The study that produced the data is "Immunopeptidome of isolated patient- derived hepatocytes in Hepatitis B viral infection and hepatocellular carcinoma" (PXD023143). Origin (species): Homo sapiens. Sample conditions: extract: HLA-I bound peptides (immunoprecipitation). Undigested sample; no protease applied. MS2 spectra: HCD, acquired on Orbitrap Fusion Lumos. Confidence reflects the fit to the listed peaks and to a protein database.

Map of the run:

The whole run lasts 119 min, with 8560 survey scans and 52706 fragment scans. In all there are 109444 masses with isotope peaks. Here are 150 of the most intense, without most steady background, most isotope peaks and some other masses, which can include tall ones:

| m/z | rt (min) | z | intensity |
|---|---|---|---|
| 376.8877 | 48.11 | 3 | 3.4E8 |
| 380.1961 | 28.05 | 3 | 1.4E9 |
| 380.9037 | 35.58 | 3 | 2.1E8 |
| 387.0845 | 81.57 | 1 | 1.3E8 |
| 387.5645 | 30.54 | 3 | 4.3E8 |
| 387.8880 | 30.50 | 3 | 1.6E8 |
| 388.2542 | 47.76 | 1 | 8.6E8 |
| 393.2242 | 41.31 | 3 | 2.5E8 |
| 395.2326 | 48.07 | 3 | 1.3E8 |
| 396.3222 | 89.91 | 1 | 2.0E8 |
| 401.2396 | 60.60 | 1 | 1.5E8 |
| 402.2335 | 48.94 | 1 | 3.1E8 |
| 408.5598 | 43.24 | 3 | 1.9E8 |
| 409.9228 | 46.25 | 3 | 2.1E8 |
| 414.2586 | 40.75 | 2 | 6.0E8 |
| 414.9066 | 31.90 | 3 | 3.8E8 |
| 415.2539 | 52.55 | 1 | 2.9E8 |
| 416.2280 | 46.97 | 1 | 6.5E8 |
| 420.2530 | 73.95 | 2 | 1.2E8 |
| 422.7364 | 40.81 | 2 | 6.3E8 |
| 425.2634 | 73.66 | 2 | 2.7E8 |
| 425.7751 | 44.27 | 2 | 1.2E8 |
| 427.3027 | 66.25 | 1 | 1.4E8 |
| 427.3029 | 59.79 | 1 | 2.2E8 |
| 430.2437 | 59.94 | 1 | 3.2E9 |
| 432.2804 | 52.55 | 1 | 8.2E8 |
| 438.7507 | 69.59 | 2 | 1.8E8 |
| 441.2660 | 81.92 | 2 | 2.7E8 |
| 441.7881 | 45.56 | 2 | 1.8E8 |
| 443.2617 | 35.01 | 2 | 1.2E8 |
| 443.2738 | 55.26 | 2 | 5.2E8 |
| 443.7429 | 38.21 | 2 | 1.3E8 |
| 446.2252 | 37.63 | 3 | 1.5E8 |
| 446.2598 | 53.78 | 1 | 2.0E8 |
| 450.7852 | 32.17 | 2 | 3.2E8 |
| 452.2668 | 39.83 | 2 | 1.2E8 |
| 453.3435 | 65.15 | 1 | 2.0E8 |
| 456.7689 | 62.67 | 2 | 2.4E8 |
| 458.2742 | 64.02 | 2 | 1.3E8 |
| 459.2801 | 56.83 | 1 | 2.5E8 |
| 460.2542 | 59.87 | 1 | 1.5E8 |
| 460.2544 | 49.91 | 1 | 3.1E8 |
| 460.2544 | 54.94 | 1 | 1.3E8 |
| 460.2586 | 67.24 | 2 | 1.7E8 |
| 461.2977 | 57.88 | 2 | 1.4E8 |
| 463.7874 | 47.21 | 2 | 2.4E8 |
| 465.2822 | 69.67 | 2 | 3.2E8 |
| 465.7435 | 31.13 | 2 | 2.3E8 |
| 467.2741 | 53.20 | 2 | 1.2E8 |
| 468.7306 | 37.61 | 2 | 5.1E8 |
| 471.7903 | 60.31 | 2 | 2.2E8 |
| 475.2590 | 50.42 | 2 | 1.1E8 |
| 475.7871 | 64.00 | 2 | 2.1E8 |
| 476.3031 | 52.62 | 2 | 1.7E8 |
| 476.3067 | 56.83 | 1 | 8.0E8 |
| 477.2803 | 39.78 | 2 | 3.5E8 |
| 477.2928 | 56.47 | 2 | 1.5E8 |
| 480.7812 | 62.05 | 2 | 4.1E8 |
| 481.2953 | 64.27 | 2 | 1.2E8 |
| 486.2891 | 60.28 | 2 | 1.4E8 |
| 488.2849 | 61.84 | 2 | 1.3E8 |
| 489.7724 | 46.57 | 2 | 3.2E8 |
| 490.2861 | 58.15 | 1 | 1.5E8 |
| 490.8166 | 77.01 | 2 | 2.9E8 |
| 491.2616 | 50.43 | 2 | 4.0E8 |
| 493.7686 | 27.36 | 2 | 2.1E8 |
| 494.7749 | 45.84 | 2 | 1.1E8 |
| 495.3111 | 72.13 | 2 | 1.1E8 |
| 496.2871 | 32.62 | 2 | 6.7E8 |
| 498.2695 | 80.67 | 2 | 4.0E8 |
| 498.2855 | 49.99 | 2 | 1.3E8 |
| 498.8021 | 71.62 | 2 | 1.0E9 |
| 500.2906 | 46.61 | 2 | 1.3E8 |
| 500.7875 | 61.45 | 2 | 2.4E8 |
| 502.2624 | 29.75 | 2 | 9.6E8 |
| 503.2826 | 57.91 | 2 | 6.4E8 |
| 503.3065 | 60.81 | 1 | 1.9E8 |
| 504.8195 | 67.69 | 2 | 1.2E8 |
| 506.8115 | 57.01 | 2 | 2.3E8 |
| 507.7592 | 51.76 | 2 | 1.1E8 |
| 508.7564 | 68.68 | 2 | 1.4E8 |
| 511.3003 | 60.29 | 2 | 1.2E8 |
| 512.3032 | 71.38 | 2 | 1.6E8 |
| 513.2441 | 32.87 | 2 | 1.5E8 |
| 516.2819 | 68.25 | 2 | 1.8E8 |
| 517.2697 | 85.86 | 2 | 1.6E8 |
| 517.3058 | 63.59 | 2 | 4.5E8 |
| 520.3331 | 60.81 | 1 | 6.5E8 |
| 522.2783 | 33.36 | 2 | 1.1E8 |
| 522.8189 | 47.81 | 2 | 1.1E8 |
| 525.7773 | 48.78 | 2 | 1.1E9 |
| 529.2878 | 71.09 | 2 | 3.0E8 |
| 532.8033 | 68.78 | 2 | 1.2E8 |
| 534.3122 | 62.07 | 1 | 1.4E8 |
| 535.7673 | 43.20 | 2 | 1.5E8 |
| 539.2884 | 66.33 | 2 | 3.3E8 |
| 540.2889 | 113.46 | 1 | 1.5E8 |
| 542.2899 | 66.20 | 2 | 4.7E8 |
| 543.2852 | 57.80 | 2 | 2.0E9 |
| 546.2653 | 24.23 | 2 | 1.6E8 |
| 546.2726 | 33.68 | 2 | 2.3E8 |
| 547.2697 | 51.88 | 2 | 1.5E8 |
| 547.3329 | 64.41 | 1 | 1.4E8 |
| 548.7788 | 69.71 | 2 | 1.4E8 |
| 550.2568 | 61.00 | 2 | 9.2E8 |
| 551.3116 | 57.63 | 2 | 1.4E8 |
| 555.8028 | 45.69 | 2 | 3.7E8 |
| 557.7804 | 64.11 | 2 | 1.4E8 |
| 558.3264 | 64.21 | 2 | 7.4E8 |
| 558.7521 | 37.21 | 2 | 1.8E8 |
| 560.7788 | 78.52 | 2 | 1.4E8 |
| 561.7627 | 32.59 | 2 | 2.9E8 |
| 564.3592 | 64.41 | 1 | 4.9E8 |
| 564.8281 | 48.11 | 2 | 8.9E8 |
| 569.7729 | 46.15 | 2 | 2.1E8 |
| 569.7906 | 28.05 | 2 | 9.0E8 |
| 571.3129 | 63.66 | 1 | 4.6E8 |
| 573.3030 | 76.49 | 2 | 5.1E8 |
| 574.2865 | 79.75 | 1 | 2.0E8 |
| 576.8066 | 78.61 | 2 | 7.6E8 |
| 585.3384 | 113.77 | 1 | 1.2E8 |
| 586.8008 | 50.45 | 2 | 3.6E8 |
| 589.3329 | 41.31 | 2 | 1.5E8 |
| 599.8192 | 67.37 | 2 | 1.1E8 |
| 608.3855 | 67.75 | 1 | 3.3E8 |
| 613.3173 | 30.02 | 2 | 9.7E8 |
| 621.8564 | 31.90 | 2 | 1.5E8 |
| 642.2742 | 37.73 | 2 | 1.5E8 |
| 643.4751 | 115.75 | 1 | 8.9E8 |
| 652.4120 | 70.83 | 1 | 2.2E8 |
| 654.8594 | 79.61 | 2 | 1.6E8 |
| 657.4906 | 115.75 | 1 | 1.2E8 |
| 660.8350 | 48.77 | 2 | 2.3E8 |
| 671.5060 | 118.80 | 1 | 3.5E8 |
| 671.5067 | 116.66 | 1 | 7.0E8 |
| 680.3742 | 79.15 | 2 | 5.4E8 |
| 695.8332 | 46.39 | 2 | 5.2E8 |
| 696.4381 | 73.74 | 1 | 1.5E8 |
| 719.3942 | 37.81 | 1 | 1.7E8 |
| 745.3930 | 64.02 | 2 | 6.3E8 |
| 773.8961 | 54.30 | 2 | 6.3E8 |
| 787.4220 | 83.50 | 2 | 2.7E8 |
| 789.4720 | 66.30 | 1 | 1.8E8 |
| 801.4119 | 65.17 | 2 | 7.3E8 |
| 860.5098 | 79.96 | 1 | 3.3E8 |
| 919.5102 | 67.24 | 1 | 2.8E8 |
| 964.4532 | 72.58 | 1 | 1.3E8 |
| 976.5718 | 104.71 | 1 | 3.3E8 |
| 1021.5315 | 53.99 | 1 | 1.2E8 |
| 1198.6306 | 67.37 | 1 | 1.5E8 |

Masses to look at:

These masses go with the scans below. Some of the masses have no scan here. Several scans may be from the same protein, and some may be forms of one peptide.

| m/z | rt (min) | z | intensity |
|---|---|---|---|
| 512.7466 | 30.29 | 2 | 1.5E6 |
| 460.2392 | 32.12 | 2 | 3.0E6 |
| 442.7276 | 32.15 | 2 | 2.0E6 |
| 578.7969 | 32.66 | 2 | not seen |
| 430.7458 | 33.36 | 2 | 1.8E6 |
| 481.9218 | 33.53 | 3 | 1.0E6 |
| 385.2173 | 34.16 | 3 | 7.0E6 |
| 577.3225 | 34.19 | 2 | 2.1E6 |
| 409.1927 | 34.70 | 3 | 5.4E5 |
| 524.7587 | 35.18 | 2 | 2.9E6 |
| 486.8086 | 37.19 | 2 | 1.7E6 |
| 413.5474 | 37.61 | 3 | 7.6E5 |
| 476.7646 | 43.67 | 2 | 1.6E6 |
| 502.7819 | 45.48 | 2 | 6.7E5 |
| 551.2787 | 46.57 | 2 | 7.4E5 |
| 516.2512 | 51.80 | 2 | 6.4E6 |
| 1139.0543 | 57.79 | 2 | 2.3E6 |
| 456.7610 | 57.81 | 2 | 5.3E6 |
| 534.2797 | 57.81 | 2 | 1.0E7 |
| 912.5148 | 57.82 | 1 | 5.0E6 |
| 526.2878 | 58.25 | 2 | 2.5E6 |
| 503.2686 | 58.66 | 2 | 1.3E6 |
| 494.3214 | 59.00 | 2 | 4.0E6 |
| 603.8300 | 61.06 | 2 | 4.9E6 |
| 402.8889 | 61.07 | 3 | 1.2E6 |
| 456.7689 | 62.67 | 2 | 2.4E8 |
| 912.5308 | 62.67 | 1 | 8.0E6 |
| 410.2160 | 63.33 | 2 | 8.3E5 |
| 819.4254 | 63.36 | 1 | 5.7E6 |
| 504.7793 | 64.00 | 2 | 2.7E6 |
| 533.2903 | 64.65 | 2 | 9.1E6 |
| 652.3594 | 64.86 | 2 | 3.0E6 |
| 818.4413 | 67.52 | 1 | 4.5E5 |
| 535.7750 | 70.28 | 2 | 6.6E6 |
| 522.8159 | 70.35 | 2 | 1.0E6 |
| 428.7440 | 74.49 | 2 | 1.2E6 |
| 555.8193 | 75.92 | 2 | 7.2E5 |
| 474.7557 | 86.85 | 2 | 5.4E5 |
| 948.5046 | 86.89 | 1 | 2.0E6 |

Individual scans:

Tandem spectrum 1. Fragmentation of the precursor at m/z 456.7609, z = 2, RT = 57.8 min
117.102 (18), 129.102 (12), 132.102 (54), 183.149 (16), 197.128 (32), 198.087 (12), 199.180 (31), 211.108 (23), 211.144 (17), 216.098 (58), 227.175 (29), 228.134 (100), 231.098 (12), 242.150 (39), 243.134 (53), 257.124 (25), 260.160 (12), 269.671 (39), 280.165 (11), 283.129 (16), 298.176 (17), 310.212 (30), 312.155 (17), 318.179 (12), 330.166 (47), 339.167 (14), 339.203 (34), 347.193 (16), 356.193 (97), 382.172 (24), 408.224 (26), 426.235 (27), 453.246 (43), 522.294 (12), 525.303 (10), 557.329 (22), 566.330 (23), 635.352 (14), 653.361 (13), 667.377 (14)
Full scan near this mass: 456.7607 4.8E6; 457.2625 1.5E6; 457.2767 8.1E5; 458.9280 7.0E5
Ions assigned: 132.102 is y1, 260.160 is y2, 347.193 is y3, 557.329 is y5, 228.134 is b2, 356.193 is b3, 453.246 is b4, 566.330 is b5, 653.361 is b6, 242.150 is y2-H2O, 243.134 is y2-NH3, 330.166 is y3-NH3, 667.377 is y6-H2O, 211.108 is b2-NH3, 339.167 is b3-NH3, 635.352 is b6-H2O, 183.149 is PL-CO internal, 198.087 is SQ-H2O internal, 211.144 is PL internal, 216.098 is SQ internal, 257.124 is QQ internal, 280.165 is PLS-H2O internal, 298.176 is PLS internal, 339.203 is QPL internal, 426.235 is QPLS internal
Rank 1: VQQPLSQI (95%)
Source protein: GRB10-interacting GYF protein 2 (GIGYF2, Q6Y7W6)

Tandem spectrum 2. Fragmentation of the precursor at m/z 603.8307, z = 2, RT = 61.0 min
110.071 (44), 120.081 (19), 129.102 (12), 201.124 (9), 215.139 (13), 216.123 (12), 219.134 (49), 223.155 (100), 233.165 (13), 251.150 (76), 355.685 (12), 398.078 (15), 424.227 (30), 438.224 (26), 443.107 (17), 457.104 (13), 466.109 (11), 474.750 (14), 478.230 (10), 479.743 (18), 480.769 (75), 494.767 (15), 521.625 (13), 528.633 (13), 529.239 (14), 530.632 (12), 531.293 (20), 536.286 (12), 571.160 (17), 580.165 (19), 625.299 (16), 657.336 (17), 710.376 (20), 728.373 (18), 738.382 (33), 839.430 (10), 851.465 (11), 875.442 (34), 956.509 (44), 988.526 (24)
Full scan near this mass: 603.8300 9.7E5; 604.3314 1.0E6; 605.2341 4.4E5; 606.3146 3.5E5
Ions assigned: 219.134 is y2, 956.509 is y8, 251.150 is b2, 529.239 is b4, 657.336 is b5, 728.373 is b6, 875.442 is b7, 438.224 is b7(2+), 988.526 is b8, 494.767 is b8(2+), 201.124 is y2-H2O, 355.685 is b6-H2O(2+), 536.286 is b9-H2O(2+), 223.155 is a2, 215.139 is IT internal, 478.230 is YDKA internal, 110.071 is Imm-H, 120.081 is Imm-F
Rank 1: HIYDKAFITV (99%)
Source protein: Vascular endothelial growth factor receptor 1 (FLT1, P17948)

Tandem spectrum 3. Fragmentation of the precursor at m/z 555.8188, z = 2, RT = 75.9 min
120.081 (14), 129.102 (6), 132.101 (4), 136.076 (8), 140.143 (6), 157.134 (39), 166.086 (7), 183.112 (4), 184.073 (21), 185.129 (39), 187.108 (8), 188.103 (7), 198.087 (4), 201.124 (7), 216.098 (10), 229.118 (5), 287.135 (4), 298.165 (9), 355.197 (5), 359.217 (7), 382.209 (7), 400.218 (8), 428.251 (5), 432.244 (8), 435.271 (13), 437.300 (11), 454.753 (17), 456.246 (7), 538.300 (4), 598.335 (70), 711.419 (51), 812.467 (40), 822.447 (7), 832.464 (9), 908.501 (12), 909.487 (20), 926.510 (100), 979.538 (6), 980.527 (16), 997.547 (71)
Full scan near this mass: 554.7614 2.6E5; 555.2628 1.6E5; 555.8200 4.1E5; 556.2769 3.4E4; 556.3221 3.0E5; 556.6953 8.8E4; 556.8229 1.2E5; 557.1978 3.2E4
Ions assigned: 166.086 is y1, 435.271 is y3, 598.335 is y4, 711.419 is y5, 812.467 is y6, 926.510 is y7, 997.547 is y8, 185.129 is b2, 400.218 is b4, 832.464 is b7, 908.501 is y7-H2O, 909.487 is y7-NH3, 454.753 is y7-H2O(2+), 979.538 is y8-H2O, 980.527 is y8-NH3, 382.209 is b4-H2O, 157.134 is a2, 188.103 is NT-CO internal, 198.087 is NT-H2O internal, 216.098 is NT internal, 287.135 is ANT internal, 120.081 is Imm-F, 136.076 is Imm-Y
Rank 1: IANTLYRIF (99%)
Source protein: Exosome complex component RRP42 (EXOSC7, Q15024)

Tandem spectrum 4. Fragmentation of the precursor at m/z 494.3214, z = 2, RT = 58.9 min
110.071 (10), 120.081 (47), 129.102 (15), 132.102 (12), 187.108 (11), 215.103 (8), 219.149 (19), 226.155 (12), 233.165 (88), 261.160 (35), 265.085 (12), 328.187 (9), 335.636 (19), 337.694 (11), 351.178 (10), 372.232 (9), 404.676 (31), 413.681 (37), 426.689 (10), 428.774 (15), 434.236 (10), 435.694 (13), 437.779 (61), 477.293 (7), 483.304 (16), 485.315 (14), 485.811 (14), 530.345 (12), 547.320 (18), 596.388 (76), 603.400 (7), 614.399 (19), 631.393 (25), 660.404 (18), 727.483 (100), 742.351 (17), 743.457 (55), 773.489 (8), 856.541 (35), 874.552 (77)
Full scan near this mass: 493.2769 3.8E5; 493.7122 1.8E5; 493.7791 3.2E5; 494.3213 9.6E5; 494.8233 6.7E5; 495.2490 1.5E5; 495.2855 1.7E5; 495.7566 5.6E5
Ions assigned: 132.102 is y1, 614.399 is y5, 727.483 is y6, 874.552 is y7, 437.779 is y7(2+), 261.160 is b2, 530.345 is b4, 743.457 is b6, 372.232 is b6(2+), 856.541 is b7, 428.774 is b7(2+), 233.165 is a2, 485.315 is precursor-H2O(2+), 485.811 is precursor-NH3(2+), 483.304 is IRNV internal, 120.081 is Imm-F
Rank 1: IFIRNVLL (55%) or LFLRTPKI (35%)

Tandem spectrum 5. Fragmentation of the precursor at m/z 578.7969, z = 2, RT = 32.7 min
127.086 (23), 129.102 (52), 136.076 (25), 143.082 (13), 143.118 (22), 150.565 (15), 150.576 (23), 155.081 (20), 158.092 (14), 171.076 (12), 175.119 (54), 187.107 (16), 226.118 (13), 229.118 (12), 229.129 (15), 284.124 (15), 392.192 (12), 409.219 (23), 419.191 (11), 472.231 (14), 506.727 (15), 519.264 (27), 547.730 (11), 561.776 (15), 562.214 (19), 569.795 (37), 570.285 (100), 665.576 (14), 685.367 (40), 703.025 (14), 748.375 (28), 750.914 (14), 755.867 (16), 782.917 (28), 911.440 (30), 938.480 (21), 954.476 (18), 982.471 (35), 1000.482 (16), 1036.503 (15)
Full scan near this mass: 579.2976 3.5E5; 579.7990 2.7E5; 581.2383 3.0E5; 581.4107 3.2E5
Ions assigned: 175.119 is y1, 409.219 is y3, 685.367 is y5, 472.231 is b4, 748.375 is b6, 911.440 is b7, 982.471 is b8, 158.092 is y1-NH3, 229.129 is y2-NH3, 392.192 is y3-NH3, 938.480 is y7-NH3, 954.476 is a8, 569.795 is precursor-H2O(2+), 570.285 is precursor-NH3(2+), 136.076 is Imm-Y
Rank 1: NSNRYLYAR (98%)
Source protein: Serum amyloid A-4 protein (SAA4, P35542)

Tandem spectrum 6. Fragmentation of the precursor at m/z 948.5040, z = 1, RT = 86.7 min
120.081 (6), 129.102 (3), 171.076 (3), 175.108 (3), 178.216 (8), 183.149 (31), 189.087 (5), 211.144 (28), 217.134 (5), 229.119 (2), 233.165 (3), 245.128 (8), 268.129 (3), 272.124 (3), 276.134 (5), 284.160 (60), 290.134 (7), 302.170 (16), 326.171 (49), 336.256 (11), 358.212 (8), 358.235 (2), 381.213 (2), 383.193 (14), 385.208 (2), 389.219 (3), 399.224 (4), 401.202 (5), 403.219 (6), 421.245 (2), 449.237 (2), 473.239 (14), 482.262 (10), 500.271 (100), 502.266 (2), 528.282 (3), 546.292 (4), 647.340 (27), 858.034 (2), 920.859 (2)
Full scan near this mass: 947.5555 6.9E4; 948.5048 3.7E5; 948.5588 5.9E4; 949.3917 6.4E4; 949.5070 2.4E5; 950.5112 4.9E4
Ions assigned: 175.108 is y2, 290.134 is y3, 403.219 is y4, 500.271 is y5, 647.340 is y6, 189.087 is b2, 302.170 is b3, 449.237 is b4, 546.292 is b5, 272.124 is y3-H2O, 385.208 is y4-H2O, 482.262 is y5-H2O, 528.282 is b5-H2O, 421.245 is a4, 183.149 is PL-CO internal, 211.144 is PL internal, 217.134 is FP-CO internal, 229.119 is LD internal, 245.128 is FP internal, 326.171 is PLD internal, 358.212 is IFP internal, 383.193 is PLDG internal, 473.239 is FPLD internal, 120.081 is Imm-F
Rank 1: STIFPLDGV (99%)
Source protein: Germinal-center associated nuclear protein (MCM3AP, O60318)

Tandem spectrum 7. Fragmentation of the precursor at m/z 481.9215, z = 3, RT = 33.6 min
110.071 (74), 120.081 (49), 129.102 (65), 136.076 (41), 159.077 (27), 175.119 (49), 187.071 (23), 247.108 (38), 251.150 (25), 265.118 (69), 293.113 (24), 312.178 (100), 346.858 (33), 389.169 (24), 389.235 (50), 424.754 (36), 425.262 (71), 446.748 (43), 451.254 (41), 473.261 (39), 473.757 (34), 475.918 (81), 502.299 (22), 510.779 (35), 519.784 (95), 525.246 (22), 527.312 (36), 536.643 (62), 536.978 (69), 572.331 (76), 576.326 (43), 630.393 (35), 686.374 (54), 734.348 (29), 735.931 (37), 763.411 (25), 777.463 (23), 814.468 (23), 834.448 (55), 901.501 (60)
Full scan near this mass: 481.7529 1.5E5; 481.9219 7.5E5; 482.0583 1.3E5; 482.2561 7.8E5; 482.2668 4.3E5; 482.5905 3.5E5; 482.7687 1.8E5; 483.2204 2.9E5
Ions assigned: 175.119 is y1, 312.178 is y2, 425.262 is y3, 572.331 is y4, 686.374 is y5, 814.468 is y6, 901.501 is y7, 451.254 is y7(2+), 519.784 is y8(2+), 346.858 is y8(3+), 576.326 is y9(2+), 293.113 is b2, 510.779 is y8-H2O(2+), 525.246 is b4-H2O, 265.118 is a2, 475.918 is precursor-H2O(3+), 251.150 is IH internal, 110.071 is Imm-H, 120.081 is Imm-F, 136.076 is Imm-Y
Rank 1: EYIHSKNFIHR (99%)
Source protein: Casein kinase I isoform delta (CSNK1D, P48730) (or a close relative)

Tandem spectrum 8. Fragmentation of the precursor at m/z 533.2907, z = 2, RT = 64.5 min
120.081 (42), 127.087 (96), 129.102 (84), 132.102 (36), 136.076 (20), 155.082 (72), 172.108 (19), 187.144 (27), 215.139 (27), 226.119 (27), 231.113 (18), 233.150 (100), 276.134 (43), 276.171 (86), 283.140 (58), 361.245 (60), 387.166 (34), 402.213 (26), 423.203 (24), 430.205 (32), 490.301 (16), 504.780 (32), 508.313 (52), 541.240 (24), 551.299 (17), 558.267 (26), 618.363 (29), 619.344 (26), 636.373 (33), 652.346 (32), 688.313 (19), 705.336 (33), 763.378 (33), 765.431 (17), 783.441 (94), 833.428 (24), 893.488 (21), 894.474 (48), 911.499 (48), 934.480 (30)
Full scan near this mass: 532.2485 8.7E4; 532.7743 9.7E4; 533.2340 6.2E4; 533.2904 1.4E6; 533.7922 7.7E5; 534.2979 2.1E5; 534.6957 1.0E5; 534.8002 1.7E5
Ions assigned: 132.102 is y1, 233.150 is y2, 361.245 is y3, 508.313 is y4, 636.373 is y5, 783.441 is y6, 911.499 is y7, 504.780 is y8(2+), 155.082 is b2, 283.140 is b3, 430.205 is b4, 558.267 is b5, 705.336 is b6, 833.428 is b7, 934.480 is b8, 215.139 is y2-H2O, 490.301 is y4-H2O, 618.363 is y5-H2O, 619.344 is y5-NH3, 765.431 is y6-H2O, 893.488 is y7-H2O, 894.474 is y7-NH3, 541.240 is b5-NH3, 688.313 is b6-NH3, 127.087 is a2, 402.213 is a4, 226.119 is PQ internal, 276.134 is QF internal, 276.171 is FK internal, 423.203 is FQF internal, 551.299 is FQFK internal, 120.081 is Imm-F
Rank 1: GPQFQFKTI (99%)
Source protein: BCAS3 microtubule associated cell migration factor (BCAS3, Q9H6U6)

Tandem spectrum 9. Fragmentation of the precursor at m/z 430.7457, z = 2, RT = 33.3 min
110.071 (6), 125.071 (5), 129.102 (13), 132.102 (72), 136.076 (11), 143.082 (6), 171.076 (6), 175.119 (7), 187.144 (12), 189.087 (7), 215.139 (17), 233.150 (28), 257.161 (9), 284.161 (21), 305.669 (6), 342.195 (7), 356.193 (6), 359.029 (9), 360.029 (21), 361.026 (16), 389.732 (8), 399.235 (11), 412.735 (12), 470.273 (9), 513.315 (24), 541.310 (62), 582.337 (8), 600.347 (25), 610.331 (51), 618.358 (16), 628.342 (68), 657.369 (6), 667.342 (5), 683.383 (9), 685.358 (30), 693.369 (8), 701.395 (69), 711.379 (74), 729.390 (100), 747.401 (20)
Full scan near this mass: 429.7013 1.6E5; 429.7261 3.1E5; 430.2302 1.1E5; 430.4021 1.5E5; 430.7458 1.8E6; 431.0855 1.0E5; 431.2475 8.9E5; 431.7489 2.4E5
Ions assigned: 132.102 is y1, 233.150 is y2, 618.358 is y6, 747.401 is y7, 399.235 is b3, 470.273 is b4, 541.310 is b5, 628.342 is b6, 729.390 is b7, 600.347 is y6-H2O, 610.331 is b6-H2O, 305.669 is b6-H2O(2+), 711.379 is b7-H2O, 356.193 is b7-H2O(2+), 215.139 is a2, 513.315 is a5, 701.395 is a7, 143.082 is AA internal, 171.076 is ST-H2O internal, 189.087 is ST internal
Rank 1: LERAASTI (99%)
Source protein: Serine palmitoyltransferase 1 (SPTLC1, O15269)

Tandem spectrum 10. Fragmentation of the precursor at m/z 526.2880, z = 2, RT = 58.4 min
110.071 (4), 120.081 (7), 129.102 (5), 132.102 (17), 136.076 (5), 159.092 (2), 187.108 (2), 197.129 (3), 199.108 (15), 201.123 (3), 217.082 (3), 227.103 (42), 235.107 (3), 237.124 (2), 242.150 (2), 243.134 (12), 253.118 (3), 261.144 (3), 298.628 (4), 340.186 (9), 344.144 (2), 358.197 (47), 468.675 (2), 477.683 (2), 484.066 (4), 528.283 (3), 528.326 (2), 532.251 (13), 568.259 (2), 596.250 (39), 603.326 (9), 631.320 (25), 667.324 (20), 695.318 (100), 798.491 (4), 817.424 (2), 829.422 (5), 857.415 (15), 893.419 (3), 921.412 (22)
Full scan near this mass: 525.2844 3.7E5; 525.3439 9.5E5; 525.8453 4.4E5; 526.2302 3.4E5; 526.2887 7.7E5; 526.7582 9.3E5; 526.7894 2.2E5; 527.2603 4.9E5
Ions assigned: -
Rank 1: no reliable match

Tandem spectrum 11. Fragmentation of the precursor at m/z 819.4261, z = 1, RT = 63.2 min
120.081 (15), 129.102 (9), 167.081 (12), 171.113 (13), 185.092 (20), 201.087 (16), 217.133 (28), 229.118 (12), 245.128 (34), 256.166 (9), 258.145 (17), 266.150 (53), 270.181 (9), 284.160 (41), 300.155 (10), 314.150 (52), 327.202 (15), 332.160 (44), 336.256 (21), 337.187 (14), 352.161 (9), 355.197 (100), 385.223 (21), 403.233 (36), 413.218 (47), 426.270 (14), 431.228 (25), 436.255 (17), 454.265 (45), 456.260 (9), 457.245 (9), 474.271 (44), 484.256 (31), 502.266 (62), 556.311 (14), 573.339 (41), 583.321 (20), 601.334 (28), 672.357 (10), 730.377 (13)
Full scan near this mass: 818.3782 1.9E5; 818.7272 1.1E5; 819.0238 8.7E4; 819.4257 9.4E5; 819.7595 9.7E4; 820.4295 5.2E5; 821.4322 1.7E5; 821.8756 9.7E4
Ions assigned: 672.357 is y7, 245.128 is b2, 332.160 is b3, 431.228 is b4, 502.266 is b5, 601.334 is b6, 730.377 is b7, 201.087 is y2-H2O, 300.155 is y3-H2O, 413.218 is b4-H2O, 484.256 is b5-H2O, 583.321 is b6-H2O, 217.133 is a2, 403.233 is a4, 474.271 is a5, 573.339 is a6, 258.145 is SVA internal, 266.150 is PSV-H2O internal, 270.181 is VAV internal, 284.160 is PSV internal, 355.197 is PSVA internal, 454.265 is PSVAV internal, 120.081 is Imm-F
Rank 1: FPSVAVEA (99%)
Source protein: Nicotinate-nucleotide pyrophosphorylase [carboxylating] (QPRT, Q15274)

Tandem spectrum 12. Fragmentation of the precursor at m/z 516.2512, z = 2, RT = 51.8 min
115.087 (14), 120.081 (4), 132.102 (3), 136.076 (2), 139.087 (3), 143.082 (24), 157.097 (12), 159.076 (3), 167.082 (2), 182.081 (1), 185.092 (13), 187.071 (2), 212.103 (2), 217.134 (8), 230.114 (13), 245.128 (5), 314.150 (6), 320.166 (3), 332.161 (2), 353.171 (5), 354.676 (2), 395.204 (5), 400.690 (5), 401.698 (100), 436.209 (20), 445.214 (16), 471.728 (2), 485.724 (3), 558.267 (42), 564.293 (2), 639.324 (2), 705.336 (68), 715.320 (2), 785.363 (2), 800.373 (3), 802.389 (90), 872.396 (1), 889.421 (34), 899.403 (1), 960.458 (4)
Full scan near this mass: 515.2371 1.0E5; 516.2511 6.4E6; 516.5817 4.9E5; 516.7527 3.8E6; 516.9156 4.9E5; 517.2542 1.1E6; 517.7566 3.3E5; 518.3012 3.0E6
Ions assigned: 182.081 is y1, 395.204 is y3, 558.267 is y4, 705.336 is y5, 353.171 is y5(2+), 802.389 is y6, 401.698 is y6(2+), 889.421 is y7, 445.214 is y7(2+), 960.458 is y8, 143.082 is b2, 230.114 is b3, 785.363 is y6-NH3, 872.396 is y7-NH3, 436.209 is y7-H2O(2+), 471.728 is y8-H2O(2+), 212.103 is b3-H2O, 115.087 is a2, 157.097 is SP-CO internal, 159.076 is AS internal, 167.082 is SP-H2O internal, 185.092 is SP internal, 217.134 is PF-CO internal, 245.128 is PF internal, 314.150 is SPF-H2O internal, 332.161 is SPF internal, 564.293 is PFYR internal, 120.081 is Imm-F, 136.076 is Imm-Y
Rank 1: AASPFYRGY (99%)
Source protein: Glutamate--cysteine ligase catalytic subunit (GCLC, P48506)

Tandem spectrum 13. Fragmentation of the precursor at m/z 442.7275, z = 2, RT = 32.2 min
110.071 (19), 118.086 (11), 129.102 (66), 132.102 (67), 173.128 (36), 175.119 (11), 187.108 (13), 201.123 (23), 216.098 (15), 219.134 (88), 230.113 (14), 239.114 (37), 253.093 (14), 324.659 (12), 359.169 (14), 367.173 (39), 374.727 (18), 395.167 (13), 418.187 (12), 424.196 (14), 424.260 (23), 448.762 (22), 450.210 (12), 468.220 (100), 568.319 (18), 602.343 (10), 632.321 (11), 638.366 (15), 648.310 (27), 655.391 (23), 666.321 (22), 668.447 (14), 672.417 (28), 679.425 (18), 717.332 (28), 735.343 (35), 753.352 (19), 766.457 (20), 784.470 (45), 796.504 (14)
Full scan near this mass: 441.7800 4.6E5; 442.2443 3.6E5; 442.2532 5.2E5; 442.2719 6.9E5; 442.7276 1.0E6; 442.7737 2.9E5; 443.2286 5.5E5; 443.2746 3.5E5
Ions assigned: 132.102 is y1, 219.134 is y2, 230.113 is b2, 367.173 is b3, 468.220 is b4, 666.321 is b6, 753.352 is b7, 201.123 is y2-H2O, 450.210 is b4-H2O, 648.310 is b6-H2O, 324.659 is b6-H2O(2+), 735.343 is b7-H2O, 239.114 is HT internal, 110.071 is Imm-H
Rank 1: TQHTPTSI (99%)
Source protein: Histone-lysine N-methyltransferase SETD5 (SETD5, Q9C0A6)

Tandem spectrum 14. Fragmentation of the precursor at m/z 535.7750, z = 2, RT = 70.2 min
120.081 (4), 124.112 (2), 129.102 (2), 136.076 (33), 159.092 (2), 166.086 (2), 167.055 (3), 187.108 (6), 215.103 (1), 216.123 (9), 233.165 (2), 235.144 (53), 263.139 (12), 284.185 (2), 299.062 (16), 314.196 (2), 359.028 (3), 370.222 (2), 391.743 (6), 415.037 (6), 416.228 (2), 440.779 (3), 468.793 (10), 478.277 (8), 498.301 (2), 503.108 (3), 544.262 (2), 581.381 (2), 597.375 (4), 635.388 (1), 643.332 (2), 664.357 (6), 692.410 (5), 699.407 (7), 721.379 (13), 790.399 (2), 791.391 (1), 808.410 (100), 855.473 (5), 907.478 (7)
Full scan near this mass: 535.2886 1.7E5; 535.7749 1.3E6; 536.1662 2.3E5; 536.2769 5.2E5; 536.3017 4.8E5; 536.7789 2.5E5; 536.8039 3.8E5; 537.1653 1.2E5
Ions assigned: 166.086 is y1, 478.277 is y4, 664.357 is y5, 721.379 is y6, 808.410 is y7, 907.478 is y8, 263.139 is b2, 790.399 is y7-H2O, 791.391 is y7-NH3, 235.144 is a2, 187.108 is VS internal, 120.081 is Imm-F, 136.076 is Imm-Y, 159.092 is Imm-W
Rank 1: YVSGWGRVF (99%)
Source protein: Coagulation factor IX (F9, P00740)

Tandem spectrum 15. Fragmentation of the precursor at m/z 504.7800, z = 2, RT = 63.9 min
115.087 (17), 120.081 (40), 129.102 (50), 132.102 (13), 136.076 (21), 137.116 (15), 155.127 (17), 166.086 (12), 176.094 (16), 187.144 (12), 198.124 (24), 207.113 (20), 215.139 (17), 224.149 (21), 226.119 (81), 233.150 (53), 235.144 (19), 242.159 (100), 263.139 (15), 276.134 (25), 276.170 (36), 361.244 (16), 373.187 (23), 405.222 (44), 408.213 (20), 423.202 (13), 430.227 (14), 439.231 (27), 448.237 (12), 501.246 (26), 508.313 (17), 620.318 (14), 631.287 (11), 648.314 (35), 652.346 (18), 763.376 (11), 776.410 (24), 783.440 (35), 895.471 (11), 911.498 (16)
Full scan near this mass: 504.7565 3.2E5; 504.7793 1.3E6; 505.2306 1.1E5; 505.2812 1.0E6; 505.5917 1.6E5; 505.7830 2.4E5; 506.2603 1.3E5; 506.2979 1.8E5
Against scan 8, the neutral mass is about 57.02 Da lighter. The peaks in common include scan 8's y1, y2, y3, y4, y6 and y7. Moved by the same mass: that scan's b3 to 226.119 (b2 here), b4 to 373.187 (b3 here), b5 to 501.246 (b4 here), b6 to 648.314 (b5 here), b7 to 776.410 (b6 here).
Ions assigned: 132.102 is y1, 233.150 is y2, 361.244 is y3, 508.313 is y4, 783.440 is y6, 911.498 is y7, 226.119 is b2, 373.187 is b3, 501.246 is b4, 648.314 is b5, 776.410 is b6, 439.231 is b7(2+), 215.139 is y2-H2O, 631.287 is b5-NH3, 430.227 is b7-H2O(2+), 198.124 is a2, 620.318 is a5, 276.134 is QF internal, 276.170 is FK internal, 423.202 is FQF internal, 120.081 is Imm-F
Rank 1: PQFQFKTI (99%)
Source protein: BCAS3 microtubule associated cell migration factor (BCAS3, Q9H6U6)

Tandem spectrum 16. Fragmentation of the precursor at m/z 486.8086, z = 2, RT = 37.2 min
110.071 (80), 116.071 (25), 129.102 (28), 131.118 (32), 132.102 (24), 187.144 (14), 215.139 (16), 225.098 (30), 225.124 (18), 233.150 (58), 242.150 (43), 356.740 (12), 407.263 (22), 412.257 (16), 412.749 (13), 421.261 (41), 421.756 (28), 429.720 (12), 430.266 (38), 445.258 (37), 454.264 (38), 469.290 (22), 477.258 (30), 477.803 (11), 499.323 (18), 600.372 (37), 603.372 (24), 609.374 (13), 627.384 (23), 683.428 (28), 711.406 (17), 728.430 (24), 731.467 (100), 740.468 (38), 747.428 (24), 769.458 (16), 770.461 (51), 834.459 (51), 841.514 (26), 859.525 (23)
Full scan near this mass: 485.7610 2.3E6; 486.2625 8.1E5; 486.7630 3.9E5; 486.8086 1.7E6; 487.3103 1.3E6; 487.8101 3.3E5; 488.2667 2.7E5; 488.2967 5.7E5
Ions assigned: 132.102 is y1, 233.150 is y2, 603.372 is y5, 731.467 is y6, 859.525 is y7, 430.266 is y7(2+), 242.150 is b2, 627.384 is b5, 740.468 is b6, 841.514 is b7, 421.261 is b7(2+), 215.139 is y2-H2O, 421.756 is y7-NH3(2+), 225.124 is b2-NH3, 609.374 is b5-H2O, 412.257 is b7-H2O(2+), 412.749 is b7-NH3(2+), 477.803 is precursor-H2O(2+), 499.323 is KKEI internal
Rank 1: LQKKEITI (99%)
Source protein: Vascular endothelial growth factor receptor 1 (FLT1, P17948)

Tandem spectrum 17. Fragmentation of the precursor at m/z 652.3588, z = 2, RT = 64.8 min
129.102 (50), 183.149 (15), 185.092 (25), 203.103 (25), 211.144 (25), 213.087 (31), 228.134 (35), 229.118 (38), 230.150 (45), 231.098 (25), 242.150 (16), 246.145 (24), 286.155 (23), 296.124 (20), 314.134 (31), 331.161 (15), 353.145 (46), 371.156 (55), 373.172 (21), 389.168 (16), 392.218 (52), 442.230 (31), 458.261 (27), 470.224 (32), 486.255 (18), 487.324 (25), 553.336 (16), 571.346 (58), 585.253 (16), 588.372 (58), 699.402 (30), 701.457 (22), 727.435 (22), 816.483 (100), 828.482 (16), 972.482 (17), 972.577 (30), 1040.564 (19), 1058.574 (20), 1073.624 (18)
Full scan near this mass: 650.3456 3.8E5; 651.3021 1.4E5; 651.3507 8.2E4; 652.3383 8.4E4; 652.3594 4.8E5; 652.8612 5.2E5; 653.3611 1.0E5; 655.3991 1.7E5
Ions assigned: 246.145 is y2, 487.324 is y4, 588.372 is y5, 701.457 is y6, 816.483 is y7, 972.577 is y9, 1073.624 is y10, 231.098 is b2, 389.168 is b4, 1058.574 is b10, 228.134 is y2-H2O, 229.118 is y2-NH3, 571.346 is y5-NH3, 213.087 is b2-H2O, 314.134 is b3-H2O, 371.156 is b4-H2O, 470.224 is b5-H2O, 585.253 is b6-H2O, 1040.564 is b10-H2O, 203.103 is a2, 230.150 is TK internal, 242.150 is IQ internal, 373.172 is TGVD internal, 458.261 is DITK internal
Rank 1: ETTGVDITKIQV (99%)
Source protein: Zinc finger CCCH domain-containing protein 11A (ZC3H11A, O75152) (or a close relative)

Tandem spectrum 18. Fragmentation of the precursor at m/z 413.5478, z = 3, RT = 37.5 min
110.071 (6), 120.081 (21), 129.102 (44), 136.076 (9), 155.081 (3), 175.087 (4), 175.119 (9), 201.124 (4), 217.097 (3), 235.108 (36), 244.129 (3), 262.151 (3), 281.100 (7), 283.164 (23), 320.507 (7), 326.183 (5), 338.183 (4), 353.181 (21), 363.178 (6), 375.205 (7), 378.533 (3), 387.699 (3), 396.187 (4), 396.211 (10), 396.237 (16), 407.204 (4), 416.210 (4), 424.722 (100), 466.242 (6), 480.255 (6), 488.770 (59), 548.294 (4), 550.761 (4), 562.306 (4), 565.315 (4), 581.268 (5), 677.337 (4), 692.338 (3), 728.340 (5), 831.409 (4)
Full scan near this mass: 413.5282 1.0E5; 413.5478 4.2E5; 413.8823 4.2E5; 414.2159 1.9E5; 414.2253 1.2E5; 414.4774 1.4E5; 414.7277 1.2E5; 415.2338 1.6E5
Ions assigned: 175.119 is y1, 262.151 is y2, 283.164 is y4(2+), 396.211 is y6(2+), 424.722 is y7(2+), 488.770 is y8(2+), 326.183 is y8(3+), 562.306 is y9(2+), 375.205 is y9(3+), 548.294 is y4-NH3, 677.337 is y5-NH3, 387.699 is y6-NH3(2+), 831.409 is y7-NH3, 416.210 is y7-NH3(2+), 480.255 is y8-NH3(2+), 235.108 is a2, 155.081 is GP internal, 120.081 is Imm-F
Rank 1: DFKGPEFRSR (99%)
Source protein: Transcriptional regulator ATRX (ATRX, P46100)

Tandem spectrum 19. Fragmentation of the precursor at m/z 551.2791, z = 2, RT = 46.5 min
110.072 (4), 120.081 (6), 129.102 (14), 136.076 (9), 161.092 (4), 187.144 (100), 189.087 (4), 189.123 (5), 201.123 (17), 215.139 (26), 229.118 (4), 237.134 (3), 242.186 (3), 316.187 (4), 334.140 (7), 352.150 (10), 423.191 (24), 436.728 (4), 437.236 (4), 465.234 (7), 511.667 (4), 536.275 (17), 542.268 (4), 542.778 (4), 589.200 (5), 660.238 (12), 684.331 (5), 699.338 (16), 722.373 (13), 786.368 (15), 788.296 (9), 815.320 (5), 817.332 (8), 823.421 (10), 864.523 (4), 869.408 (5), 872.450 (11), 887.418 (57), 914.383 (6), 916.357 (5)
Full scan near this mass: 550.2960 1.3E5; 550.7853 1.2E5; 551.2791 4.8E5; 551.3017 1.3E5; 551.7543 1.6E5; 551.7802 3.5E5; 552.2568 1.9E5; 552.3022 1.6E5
Ions assigned: 423.191 is y3, 536.275 is y4, 699.338 is y5, 786.368 is y6, 887.418 is y7, 215.139 is b2, 316.187 is b3, 722.373 is y6-CH4SO, 823.421 is y7-CH4SO, 869.408 is y7-H2O, 187.144 is a2, 542.268 is precursor-H2O(2+), 161.092 is TS-CO internal, 189.087 is TS internal, 242.186 is IK internal, 334.140 is TSY-H2O internal, 352.150 is TSY internal, 465.234 is ITSY internal, 136.076 is Imm-Y
Rank 1: TITSYIKEM[+15.9949] (99%)
Source protein: Small subunit processome component 20 homolog (UTP20, O75691)

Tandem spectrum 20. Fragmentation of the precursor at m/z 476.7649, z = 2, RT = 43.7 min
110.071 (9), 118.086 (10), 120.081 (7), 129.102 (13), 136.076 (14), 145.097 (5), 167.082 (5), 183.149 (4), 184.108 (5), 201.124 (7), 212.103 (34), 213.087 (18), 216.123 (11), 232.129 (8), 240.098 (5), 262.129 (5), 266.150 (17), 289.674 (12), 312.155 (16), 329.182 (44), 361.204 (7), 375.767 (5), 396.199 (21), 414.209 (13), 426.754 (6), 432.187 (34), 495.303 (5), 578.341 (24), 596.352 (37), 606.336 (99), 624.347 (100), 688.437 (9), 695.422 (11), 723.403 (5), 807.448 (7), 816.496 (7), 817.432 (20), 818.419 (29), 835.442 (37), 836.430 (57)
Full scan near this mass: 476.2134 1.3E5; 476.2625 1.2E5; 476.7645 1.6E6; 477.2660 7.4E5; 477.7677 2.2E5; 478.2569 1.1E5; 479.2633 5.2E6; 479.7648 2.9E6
Ions assigned: 118.086 is y1, 232.129 is y2, 329.182 is y3, 695.422 is y6, 414.209 is b3, 624.347 is b5, 361.204 is b6(2+), 835.442 is b7, 312.155 is y3-NH3, 240.098 is b2-H2O, 396.199 is b3-H2O, 606.336 is b5-H2O, 817.432 is b7-H2O, 818.419 is b7-NH3, 596.352 is a5, 807.448 is a7, 184.108 is PN-CO internal, 212.103 is PN internal, 495.303 is QRPL internal
Rank 1: EQRPLPNV (99%)
Source protein: Uncharacterized protein C1orf198 (C1orf198, Q9H425)

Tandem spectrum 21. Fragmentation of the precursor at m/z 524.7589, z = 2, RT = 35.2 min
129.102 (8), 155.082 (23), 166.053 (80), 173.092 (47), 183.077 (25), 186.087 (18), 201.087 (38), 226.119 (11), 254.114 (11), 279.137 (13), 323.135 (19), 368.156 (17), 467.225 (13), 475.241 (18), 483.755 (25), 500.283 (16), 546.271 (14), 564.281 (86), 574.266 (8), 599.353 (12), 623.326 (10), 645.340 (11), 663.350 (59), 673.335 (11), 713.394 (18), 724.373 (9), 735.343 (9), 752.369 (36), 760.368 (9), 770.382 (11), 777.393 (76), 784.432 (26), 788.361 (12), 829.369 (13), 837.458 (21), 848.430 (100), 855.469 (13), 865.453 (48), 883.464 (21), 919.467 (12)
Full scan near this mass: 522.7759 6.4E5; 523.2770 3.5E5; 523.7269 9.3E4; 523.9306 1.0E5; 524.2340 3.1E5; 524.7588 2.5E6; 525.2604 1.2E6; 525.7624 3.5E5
Ions assigned: 166.053 is y1, 279.137 is y2, 564.281 is y4, 663.350 is y5, 777.393 is y6, 848.430 is y7, 919.467 is y8, 201.087 is b2, 770.382 is b7, 883.464 is b8, 500.283 is y4-CH4SO, 546.271 is y4-H2O, 599.353 is y5-CH4SO, 645.340 is y5-H2O, 713.394 is y6-CH4SO, 760.368 is y6-NH3, 784.432 is y7-CH4SO, 183.077 is b2-H2O, 254.114 is b3-H2O, 368.156 is b4-H2O, 467.225 is b5-H2O, 623.326 is b6-H2O, 752.369 is b7-H2O, 865.453 is b8-H2O, 173.092 is a2, 855.469 is a8, 186.087 is AN internal
Rank 1: EAANVRELM[+15.9949] (99%)
Source protein: Tumor necrosis factor alpha-induced protein 2 (TNFAIP2, Q03169)

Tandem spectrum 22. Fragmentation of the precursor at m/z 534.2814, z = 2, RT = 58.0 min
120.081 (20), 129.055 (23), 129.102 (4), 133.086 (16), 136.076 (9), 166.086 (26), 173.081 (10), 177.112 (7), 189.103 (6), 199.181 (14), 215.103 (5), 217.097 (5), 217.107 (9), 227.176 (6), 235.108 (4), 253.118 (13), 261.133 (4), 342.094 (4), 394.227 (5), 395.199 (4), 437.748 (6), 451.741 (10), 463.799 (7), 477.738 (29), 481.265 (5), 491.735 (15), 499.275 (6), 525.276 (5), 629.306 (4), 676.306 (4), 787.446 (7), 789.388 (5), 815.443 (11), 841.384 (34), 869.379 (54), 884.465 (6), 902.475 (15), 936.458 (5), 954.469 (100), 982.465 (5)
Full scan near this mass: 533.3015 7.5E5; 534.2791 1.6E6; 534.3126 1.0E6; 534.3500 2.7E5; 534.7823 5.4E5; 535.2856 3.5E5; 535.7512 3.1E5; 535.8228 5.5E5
Ions assigned: -
Rank 1: no peptide assigned

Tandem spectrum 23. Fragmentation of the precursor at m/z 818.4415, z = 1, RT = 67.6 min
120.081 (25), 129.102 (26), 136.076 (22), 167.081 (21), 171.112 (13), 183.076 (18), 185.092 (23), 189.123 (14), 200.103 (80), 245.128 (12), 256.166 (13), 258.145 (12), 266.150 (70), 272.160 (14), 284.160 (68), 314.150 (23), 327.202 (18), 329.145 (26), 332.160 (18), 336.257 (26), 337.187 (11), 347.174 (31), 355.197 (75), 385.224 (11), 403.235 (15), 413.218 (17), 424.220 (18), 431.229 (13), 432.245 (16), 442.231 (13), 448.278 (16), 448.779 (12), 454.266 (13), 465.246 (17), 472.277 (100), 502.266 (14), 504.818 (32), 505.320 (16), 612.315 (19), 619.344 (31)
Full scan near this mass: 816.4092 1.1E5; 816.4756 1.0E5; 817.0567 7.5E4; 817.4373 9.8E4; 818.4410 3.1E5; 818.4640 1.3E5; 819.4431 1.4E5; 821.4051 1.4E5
Ions assigned: 189.123 is y2, 472.277 is y5, 619.344 is y6, 200.103 is b2, 347.174 is b3, 171.112 is y2-H2O, 454.266 is y5-H2O, 612.315 is b6-H2O, 258.145 is SVA internal, 266.150 is PSV-H2O internal, 284.160 is PSV internal, 314.150 is FPS-H2O internal, 332.160 is FPS internal, 355.197 is PSVA internal, 431.229 is FPSV internal, 120.081 is Imm-F
Rank 1: AQFPSVAV (90%)
Source protein: Nicotinate-nucleotide pyrophosphorylase [carboxylating] (QPRT, Q15274)

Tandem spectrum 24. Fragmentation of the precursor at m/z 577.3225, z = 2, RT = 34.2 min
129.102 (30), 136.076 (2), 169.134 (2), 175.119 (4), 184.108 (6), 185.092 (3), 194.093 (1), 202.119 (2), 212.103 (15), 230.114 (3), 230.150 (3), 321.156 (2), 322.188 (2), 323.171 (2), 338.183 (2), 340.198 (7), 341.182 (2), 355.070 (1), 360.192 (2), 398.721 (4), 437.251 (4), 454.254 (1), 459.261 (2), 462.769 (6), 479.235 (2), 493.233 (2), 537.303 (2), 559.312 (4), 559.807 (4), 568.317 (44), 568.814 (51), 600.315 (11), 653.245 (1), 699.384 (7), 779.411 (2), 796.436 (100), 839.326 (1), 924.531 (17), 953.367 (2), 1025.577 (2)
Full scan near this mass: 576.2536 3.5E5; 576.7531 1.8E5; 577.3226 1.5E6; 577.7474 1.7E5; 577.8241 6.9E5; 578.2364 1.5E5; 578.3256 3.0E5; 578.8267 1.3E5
Ions assigned: 175.119 is y1, 338.183 is y2, 437.251 is y3, 600.315 is y4, 699.384 is y5, 796.436 is y6, 398.721 is y6(2+), 924.531 is y7, 462.769 is y7(2+), 1025.577 is y8, 230.114 is b2, 321.156 is y2-NH3, 779.411 is y6-NH3, 454.254 is y7-NH3(2+), 212.103 is b2-H2O, 340.198 is b3-H2O, 341.182 is b3-NH3, 537.303 is b5-NH3, 202.119 is a2, 568.317 is precursor-H2O(2+), 568.814 is precursor-NH3(2+), 230.150 is TK internal, 360.192 is PVY internal, 459.261 is PVYV internal, 136.076 is Imm-Y
Rank 1: QTKPVYVYR (99%)
Source protein: Transcriptional regulator ATRX (ATRX, P46100)

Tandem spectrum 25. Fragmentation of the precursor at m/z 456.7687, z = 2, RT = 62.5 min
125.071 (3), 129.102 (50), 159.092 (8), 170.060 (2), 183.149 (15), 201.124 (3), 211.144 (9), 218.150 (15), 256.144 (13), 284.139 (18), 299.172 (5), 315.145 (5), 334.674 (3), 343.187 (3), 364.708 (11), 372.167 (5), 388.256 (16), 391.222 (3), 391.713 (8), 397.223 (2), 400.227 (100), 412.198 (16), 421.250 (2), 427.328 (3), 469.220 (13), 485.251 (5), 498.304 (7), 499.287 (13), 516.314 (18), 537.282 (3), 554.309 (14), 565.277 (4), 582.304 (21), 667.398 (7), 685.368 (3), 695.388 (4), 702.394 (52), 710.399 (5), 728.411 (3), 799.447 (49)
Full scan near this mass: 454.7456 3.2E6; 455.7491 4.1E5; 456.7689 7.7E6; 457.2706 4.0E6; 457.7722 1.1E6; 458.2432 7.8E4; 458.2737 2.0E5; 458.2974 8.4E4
Ions assigned: 218.150 is y2, 388.256 is y4, 516.314 is y5, 702.394 is y6, 799.447 is y7, 400.227 is y7(2+), 211.144 is b2, 397.223 is b3, 582.304 is b5, 695.388 is b6, 201.124 is y2-NH3, 499.287 is y5-NH3, 685.368 is y6-NH3, 343.187 is y6-NH3(2+), 391.713 is y7-NH3(2+), 565.277 is b5-NH3, 183.149 is a2, 554.309 is a5, 667.398 is a6, 256.144 is PW-CO internal, 284.139 is PW internal, 299.172 is QGL internal, 315.145 is WQ internal, 372.167 is WQG internal, 412.198 is PWQ internal, 469.220 is PWQG internal, 485.251 is WQGL internal, 710.399 is PWQGLK internal, 159.092 is Imm-W
Rank 1: LPWQGLKA (99%)
Source protein: Casein kinase I isoform delta (CSNK1D, P48730) (or a close relative)

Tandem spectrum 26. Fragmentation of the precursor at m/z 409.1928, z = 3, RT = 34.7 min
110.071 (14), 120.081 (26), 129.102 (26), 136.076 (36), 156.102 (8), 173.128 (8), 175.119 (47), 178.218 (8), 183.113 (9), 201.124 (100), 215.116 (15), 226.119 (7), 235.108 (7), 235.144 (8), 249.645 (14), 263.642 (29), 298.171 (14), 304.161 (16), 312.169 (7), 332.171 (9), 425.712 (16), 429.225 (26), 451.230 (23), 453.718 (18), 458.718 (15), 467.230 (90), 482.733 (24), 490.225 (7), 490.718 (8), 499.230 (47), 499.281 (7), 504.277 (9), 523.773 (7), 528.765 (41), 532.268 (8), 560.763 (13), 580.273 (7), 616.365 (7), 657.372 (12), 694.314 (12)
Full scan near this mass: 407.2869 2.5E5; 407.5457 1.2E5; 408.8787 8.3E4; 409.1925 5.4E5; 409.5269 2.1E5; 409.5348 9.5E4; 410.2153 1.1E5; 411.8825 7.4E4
Ions assigned: 175.119 is y1, 304.161 is y2, 451.230 is y3, 226.119 is y3(2+), 580.273 is y4, 694.314 is y5, 425.712 is y6(2+), 499.230 is y7(2+), 467.230 is y7-CH4SO(2+), 490.225 is y7-H2O(2+), 490.718 is y7-NH3(2+), 201.124 is a2, 120.081 is Imm-F
Rank 1: DIM[+15.9949]RNEFER (99%)
Source protein: Pre-mRNA-splicing factor SPF27 (BCAS2, O75934)

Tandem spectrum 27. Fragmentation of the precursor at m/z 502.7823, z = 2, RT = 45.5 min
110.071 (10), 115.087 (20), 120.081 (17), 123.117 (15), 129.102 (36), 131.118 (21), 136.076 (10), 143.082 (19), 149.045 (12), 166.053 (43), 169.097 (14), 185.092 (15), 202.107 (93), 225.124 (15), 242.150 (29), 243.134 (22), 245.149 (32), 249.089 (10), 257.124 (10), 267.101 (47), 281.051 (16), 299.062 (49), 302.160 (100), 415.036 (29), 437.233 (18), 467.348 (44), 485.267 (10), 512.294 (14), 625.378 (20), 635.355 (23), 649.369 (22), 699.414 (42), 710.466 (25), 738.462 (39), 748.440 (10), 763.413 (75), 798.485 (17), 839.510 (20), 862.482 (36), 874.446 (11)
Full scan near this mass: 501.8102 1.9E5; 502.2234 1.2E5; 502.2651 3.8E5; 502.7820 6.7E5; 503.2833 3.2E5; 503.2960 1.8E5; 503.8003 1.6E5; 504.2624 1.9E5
Ions assigned: 635.355 is y5, 763.413 is y6, 242.150 is b2, 699.414 is y6-CH4SO, 874.446 is y7-NH3, 437.233 is y7-H2O(2+), 225.124 is b2-NH3
Rank 1: LQQTM[+15.9949]LRV (90%)
Source protein: Lactoylglutathione lyase (GLO1, Q04760)

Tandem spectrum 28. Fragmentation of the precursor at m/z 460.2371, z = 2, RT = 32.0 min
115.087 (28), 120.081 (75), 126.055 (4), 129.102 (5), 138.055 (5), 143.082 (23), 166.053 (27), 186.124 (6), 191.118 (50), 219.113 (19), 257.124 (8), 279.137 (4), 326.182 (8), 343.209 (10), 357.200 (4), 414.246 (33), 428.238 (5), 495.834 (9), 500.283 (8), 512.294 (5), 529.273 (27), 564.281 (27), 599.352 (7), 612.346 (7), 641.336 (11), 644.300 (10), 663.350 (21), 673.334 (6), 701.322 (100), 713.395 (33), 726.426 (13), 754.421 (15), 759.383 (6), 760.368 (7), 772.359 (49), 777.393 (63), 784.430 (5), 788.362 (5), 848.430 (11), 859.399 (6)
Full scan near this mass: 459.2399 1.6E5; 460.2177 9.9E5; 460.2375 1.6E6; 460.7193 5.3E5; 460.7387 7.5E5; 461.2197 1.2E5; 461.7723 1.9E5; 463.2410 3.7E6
Relative to scan 21, this peptide measures about 129.04 Da lighter. The peaks in common include scan 21's y1, y2, y4, y5, y6 and y7. Moved by the same mass: that scan's b7 to 641.336 (b6 here), b8 to 754.421 (b7 here).
Ions assigned: 166.053 is y1, 279.137 is y2, 564.281 is y4, 663.350 is y5, 777.393 is y6, 848.430 is y7, 143.082 is b2, 257.124 is b3, 512.294 is b5, 641.336 is b6, 754.421 is b7, 500.283 is y4-CH4SO, 599.352 is y5-CH4SO, 713.395 is y6-CH4SO, 759.383 is y6-H2O, 760.368 is y6-NH3, 784.430 is y7-CH4SO, 115.087 is a2, 726.426 is a7, 428.238 is precursor-CH4SO(2+)
Rank 1: AANVRELM[+15.9949] (99%)
Source protein: Tumor necrosis factor alpha-induced protein 2 (TNFAIP2, Q03169)

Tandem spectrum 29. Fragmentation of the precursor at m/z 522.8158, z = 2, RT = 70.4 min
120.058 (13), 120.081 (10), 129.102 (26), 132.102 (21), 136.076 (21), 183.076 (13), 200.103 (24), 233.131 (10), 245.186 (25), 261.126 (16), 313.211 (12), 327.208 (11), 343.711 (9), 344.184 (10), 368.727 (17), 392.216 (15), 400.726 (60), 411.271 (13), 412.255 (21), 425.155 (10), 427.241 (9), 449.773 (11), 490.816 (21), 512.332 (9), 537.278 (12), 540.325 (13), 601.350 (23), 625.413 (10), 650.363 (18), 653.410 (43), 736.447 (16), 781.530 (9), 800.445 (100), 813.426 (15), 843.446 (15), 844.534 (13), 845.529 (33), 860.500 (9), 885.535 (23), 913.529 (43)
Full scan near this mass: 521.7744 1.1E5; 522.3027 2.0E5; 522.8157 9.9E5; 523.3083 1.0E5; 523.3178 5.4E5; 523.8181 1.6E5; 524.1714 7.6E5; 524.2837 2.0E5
Ions assigned: 132.102 is y1, 245.186 is y2, 845.529 is y7, 200.103 is b2, 427.241 is b4, 540.325 is b5, 653.410 is b6, 327.208 is b6(2+), 800.445 is b7, 400.726 is b7(2+), 913.529 is b8, 781.530 is y7-CH4SO, 183.076 is b2-NH3, 736.447 is b7-CH4SO, 512.332 is a5, 625.413 is a6, 885.535 is a8, 490.816 is precursor-CH4SO(2+), 233.131 is IM[+15.9949]-CO internal, 261.126 is IM[+15.9949] internal
Rank 1: AQARIIM[+15.9949]LI (99%)
Source protein: Pantetheinase (VNN1, O95497)

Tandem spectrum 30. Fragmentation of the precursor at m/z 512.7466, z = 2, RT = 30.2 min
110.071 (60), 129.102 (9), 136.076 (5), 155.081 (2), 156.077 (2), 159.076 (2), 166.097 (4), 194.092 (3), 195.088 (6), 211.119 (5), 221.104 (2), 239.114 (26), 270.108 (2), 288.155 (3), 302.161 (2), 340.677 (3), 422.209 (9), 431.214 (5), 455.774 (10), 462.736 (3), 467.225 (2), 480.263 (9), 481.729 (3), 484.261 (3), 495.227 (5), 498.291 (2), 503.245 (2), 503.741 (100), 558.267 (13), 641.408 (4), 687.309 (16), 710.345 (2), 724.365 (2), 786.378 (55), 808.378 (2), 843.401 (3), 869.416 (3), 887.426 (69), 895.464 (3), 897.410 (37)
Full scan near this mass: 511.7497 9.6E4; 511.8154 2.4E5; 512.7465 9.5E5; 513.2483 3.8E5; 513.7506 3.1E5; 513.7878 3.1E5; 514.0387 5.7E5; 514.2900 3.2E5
Ions assigned: 558.267 is y4, 687.309 is y5, 786.378 is y6, 887.426 is y7, 239.114 is b2, 467.225 is b4, 340.677 is b6(2+), 422.209 is b7(2+), 869.416 is y7-H2O, 221.104 is b2-H2O, 211.119 is a2, 503.741 is precursor-H2O(2+), 110.071 is Imm-H, 136.076 is Imm-Y
Rank 1: HTVEGRYY (99%)
Source protein: Pantetheinase (VNN1, O95497)

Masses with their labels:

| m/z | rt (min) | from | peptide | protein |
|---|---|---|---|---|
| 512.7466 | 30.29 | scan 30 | HTVEGRYY | VNN1 |
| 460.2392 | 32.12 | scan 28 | AANVRELM[+15.9949] | TNFAIP2 |
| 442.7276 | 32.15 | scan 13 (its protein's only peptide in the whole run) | TQHTPTSI | SETD5 (rests on one peptide) |
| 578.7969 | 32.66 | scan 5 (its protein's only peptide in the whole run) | NSNRYLYAR | SAA4 (rests on one peptide) |
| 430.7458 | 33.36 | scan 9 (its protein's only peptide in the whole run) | LERAASTI | SPTLC1 (rests on one peptide) |
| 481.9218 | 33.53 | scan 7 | EYIHSKNFIHR | CSNK1D (or a close relative) |
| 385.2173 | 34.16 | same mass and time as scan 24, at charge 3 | QTKPVYVYR | ATRX |
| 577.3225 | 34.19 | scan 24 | QTKPVYVYR | ATRX |
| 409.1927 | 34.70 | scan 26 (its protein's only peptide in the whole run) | DIM[+15.9949]RNEFER | BCAS2 (rests on one peptide) |
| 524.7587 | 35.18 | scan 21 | EAANVRELM[+15.9949] | TNFAIP2 |
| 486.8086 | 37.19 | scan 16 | LQKKEITI | FLT1 |
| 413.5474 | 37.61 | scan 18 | DFKGPEFRSR | ATRX |
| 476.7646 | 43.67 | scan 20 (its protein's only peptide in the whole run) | EQRPLPNV | C1orf198 (rests on one peptide) |
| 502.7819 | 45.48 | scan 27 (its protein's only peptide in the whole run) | LQQTM[+15.9949]LRV | GLO1 (rests on one peptide) |
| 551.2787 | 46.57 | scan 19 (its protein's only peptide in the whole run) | TITSYIKEM[+15.9949] | UTP20 (rests on one peptide) |
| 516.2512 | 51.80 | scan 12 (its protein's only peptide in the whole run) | AASPFYRGY | GCLC (rests on one peptide) |
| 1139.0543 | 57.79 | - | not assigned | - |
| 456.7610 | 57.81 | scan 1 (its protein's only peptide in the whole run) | VQQPLSQI | GIGYF2 (rests on one peptide) |
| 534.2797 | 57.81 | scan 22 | not assigned | - |
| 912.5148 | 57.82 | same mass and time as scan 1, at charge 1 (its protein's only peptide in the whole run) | VQQPLSQI | GIGYF2 (rests on one peptide) |
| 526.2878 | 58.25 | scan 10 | not assigned | - |
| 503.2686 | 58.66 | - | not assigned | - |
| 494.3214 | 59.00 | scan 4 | IFIRNVLL (uncertain) | - |
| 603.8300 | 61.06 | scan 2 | HIYDKAFITV | FLT1 |
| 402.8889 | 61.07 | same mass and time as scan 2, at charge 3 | HIYDKAFITV | FLT1 |
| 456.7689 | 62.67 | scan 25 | LPWQGLKA | CSNK1D (or a close relative) |
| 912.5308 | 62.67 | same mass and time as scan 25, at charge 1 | LPWQGLKA | CSNK1D (or a close relative) |
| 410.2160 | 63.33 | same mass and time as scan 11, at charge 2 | FPSVAVEA | QPRT |
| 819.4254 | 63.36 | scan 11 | FPSVAVEA | QPRT |
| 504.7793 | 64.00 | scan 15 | PQFQFKTI | BCAS3 |
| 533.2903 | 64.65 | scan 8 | GPQFQFKTI | BCAS3 |
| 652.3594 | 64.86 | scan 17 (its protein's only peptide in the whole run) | ETTGVDITKIQV | ZC3H11A (or a close relative) (rests on one peptide) |
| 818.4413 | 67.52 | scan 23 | AQFPSVAV | QPRT |
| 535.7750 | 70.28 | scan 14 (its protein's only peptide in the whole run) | YVSGWGRVF | F9 (rests on one peptide) |
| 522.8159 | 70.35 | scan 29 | AQARIIM[+15.9949]LI | VNN1 |
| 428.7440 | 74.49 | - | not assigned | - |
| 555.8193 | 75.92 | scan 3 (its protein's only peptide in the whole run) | IANTLYRIF | EXOSC7 (rests on one peptide) |
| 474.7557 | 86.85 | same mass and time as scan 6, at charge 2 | STIFPLDGV | MCM3AP |
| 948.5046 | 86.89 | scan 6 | STIFPLDGV | MCM3AP |

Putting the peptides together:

- Scans 2 and 16: 2 peptides of Vascular endothelial growth factor receptor 1 (FLT1, P17948). These scans cover residues 327-336 and 648-655 of its 1338 residues.
- Scans 7 and 25: 2 peptides of Casein kinase I isoform delta (CSNK1D, P48730). These scans cover residues 117-127 and 211-218 of its 415 residues. Each could also come from a close relative.
- Scans 8 and 15: 2 peptides of BCAS3 microtubule associated cell migration factor (BCAS3, Q9H6U6). These scans cover residues 741-749 of its 928 residues.
- Scans 11 and 23: 2 peptides of Nicotinate-nucleotide pyrophosphorylase [carboxylating] (QPRT, Q15274). These scans cover residues 238-247 of its 297 residues.
- Scans 18 and 24: 2 peptides of Transcriptional regulator ATRX (ATRX, P46100). These scans cover residues 140-149 and 2156-2164 of its 2492 residues.
- Scans 21 and 28: 2 peptides of Tumor necrosis factor alpha-induced protein 2 (TNFAIP2, Q03169). These scans cover residues 324-332 of its 654 residues.
- Scans 29 and 30: 2 peptides of Pantetheinase (VNN1, O95497). These scans cover residues 387-394 and 494-502 of its 513 residues.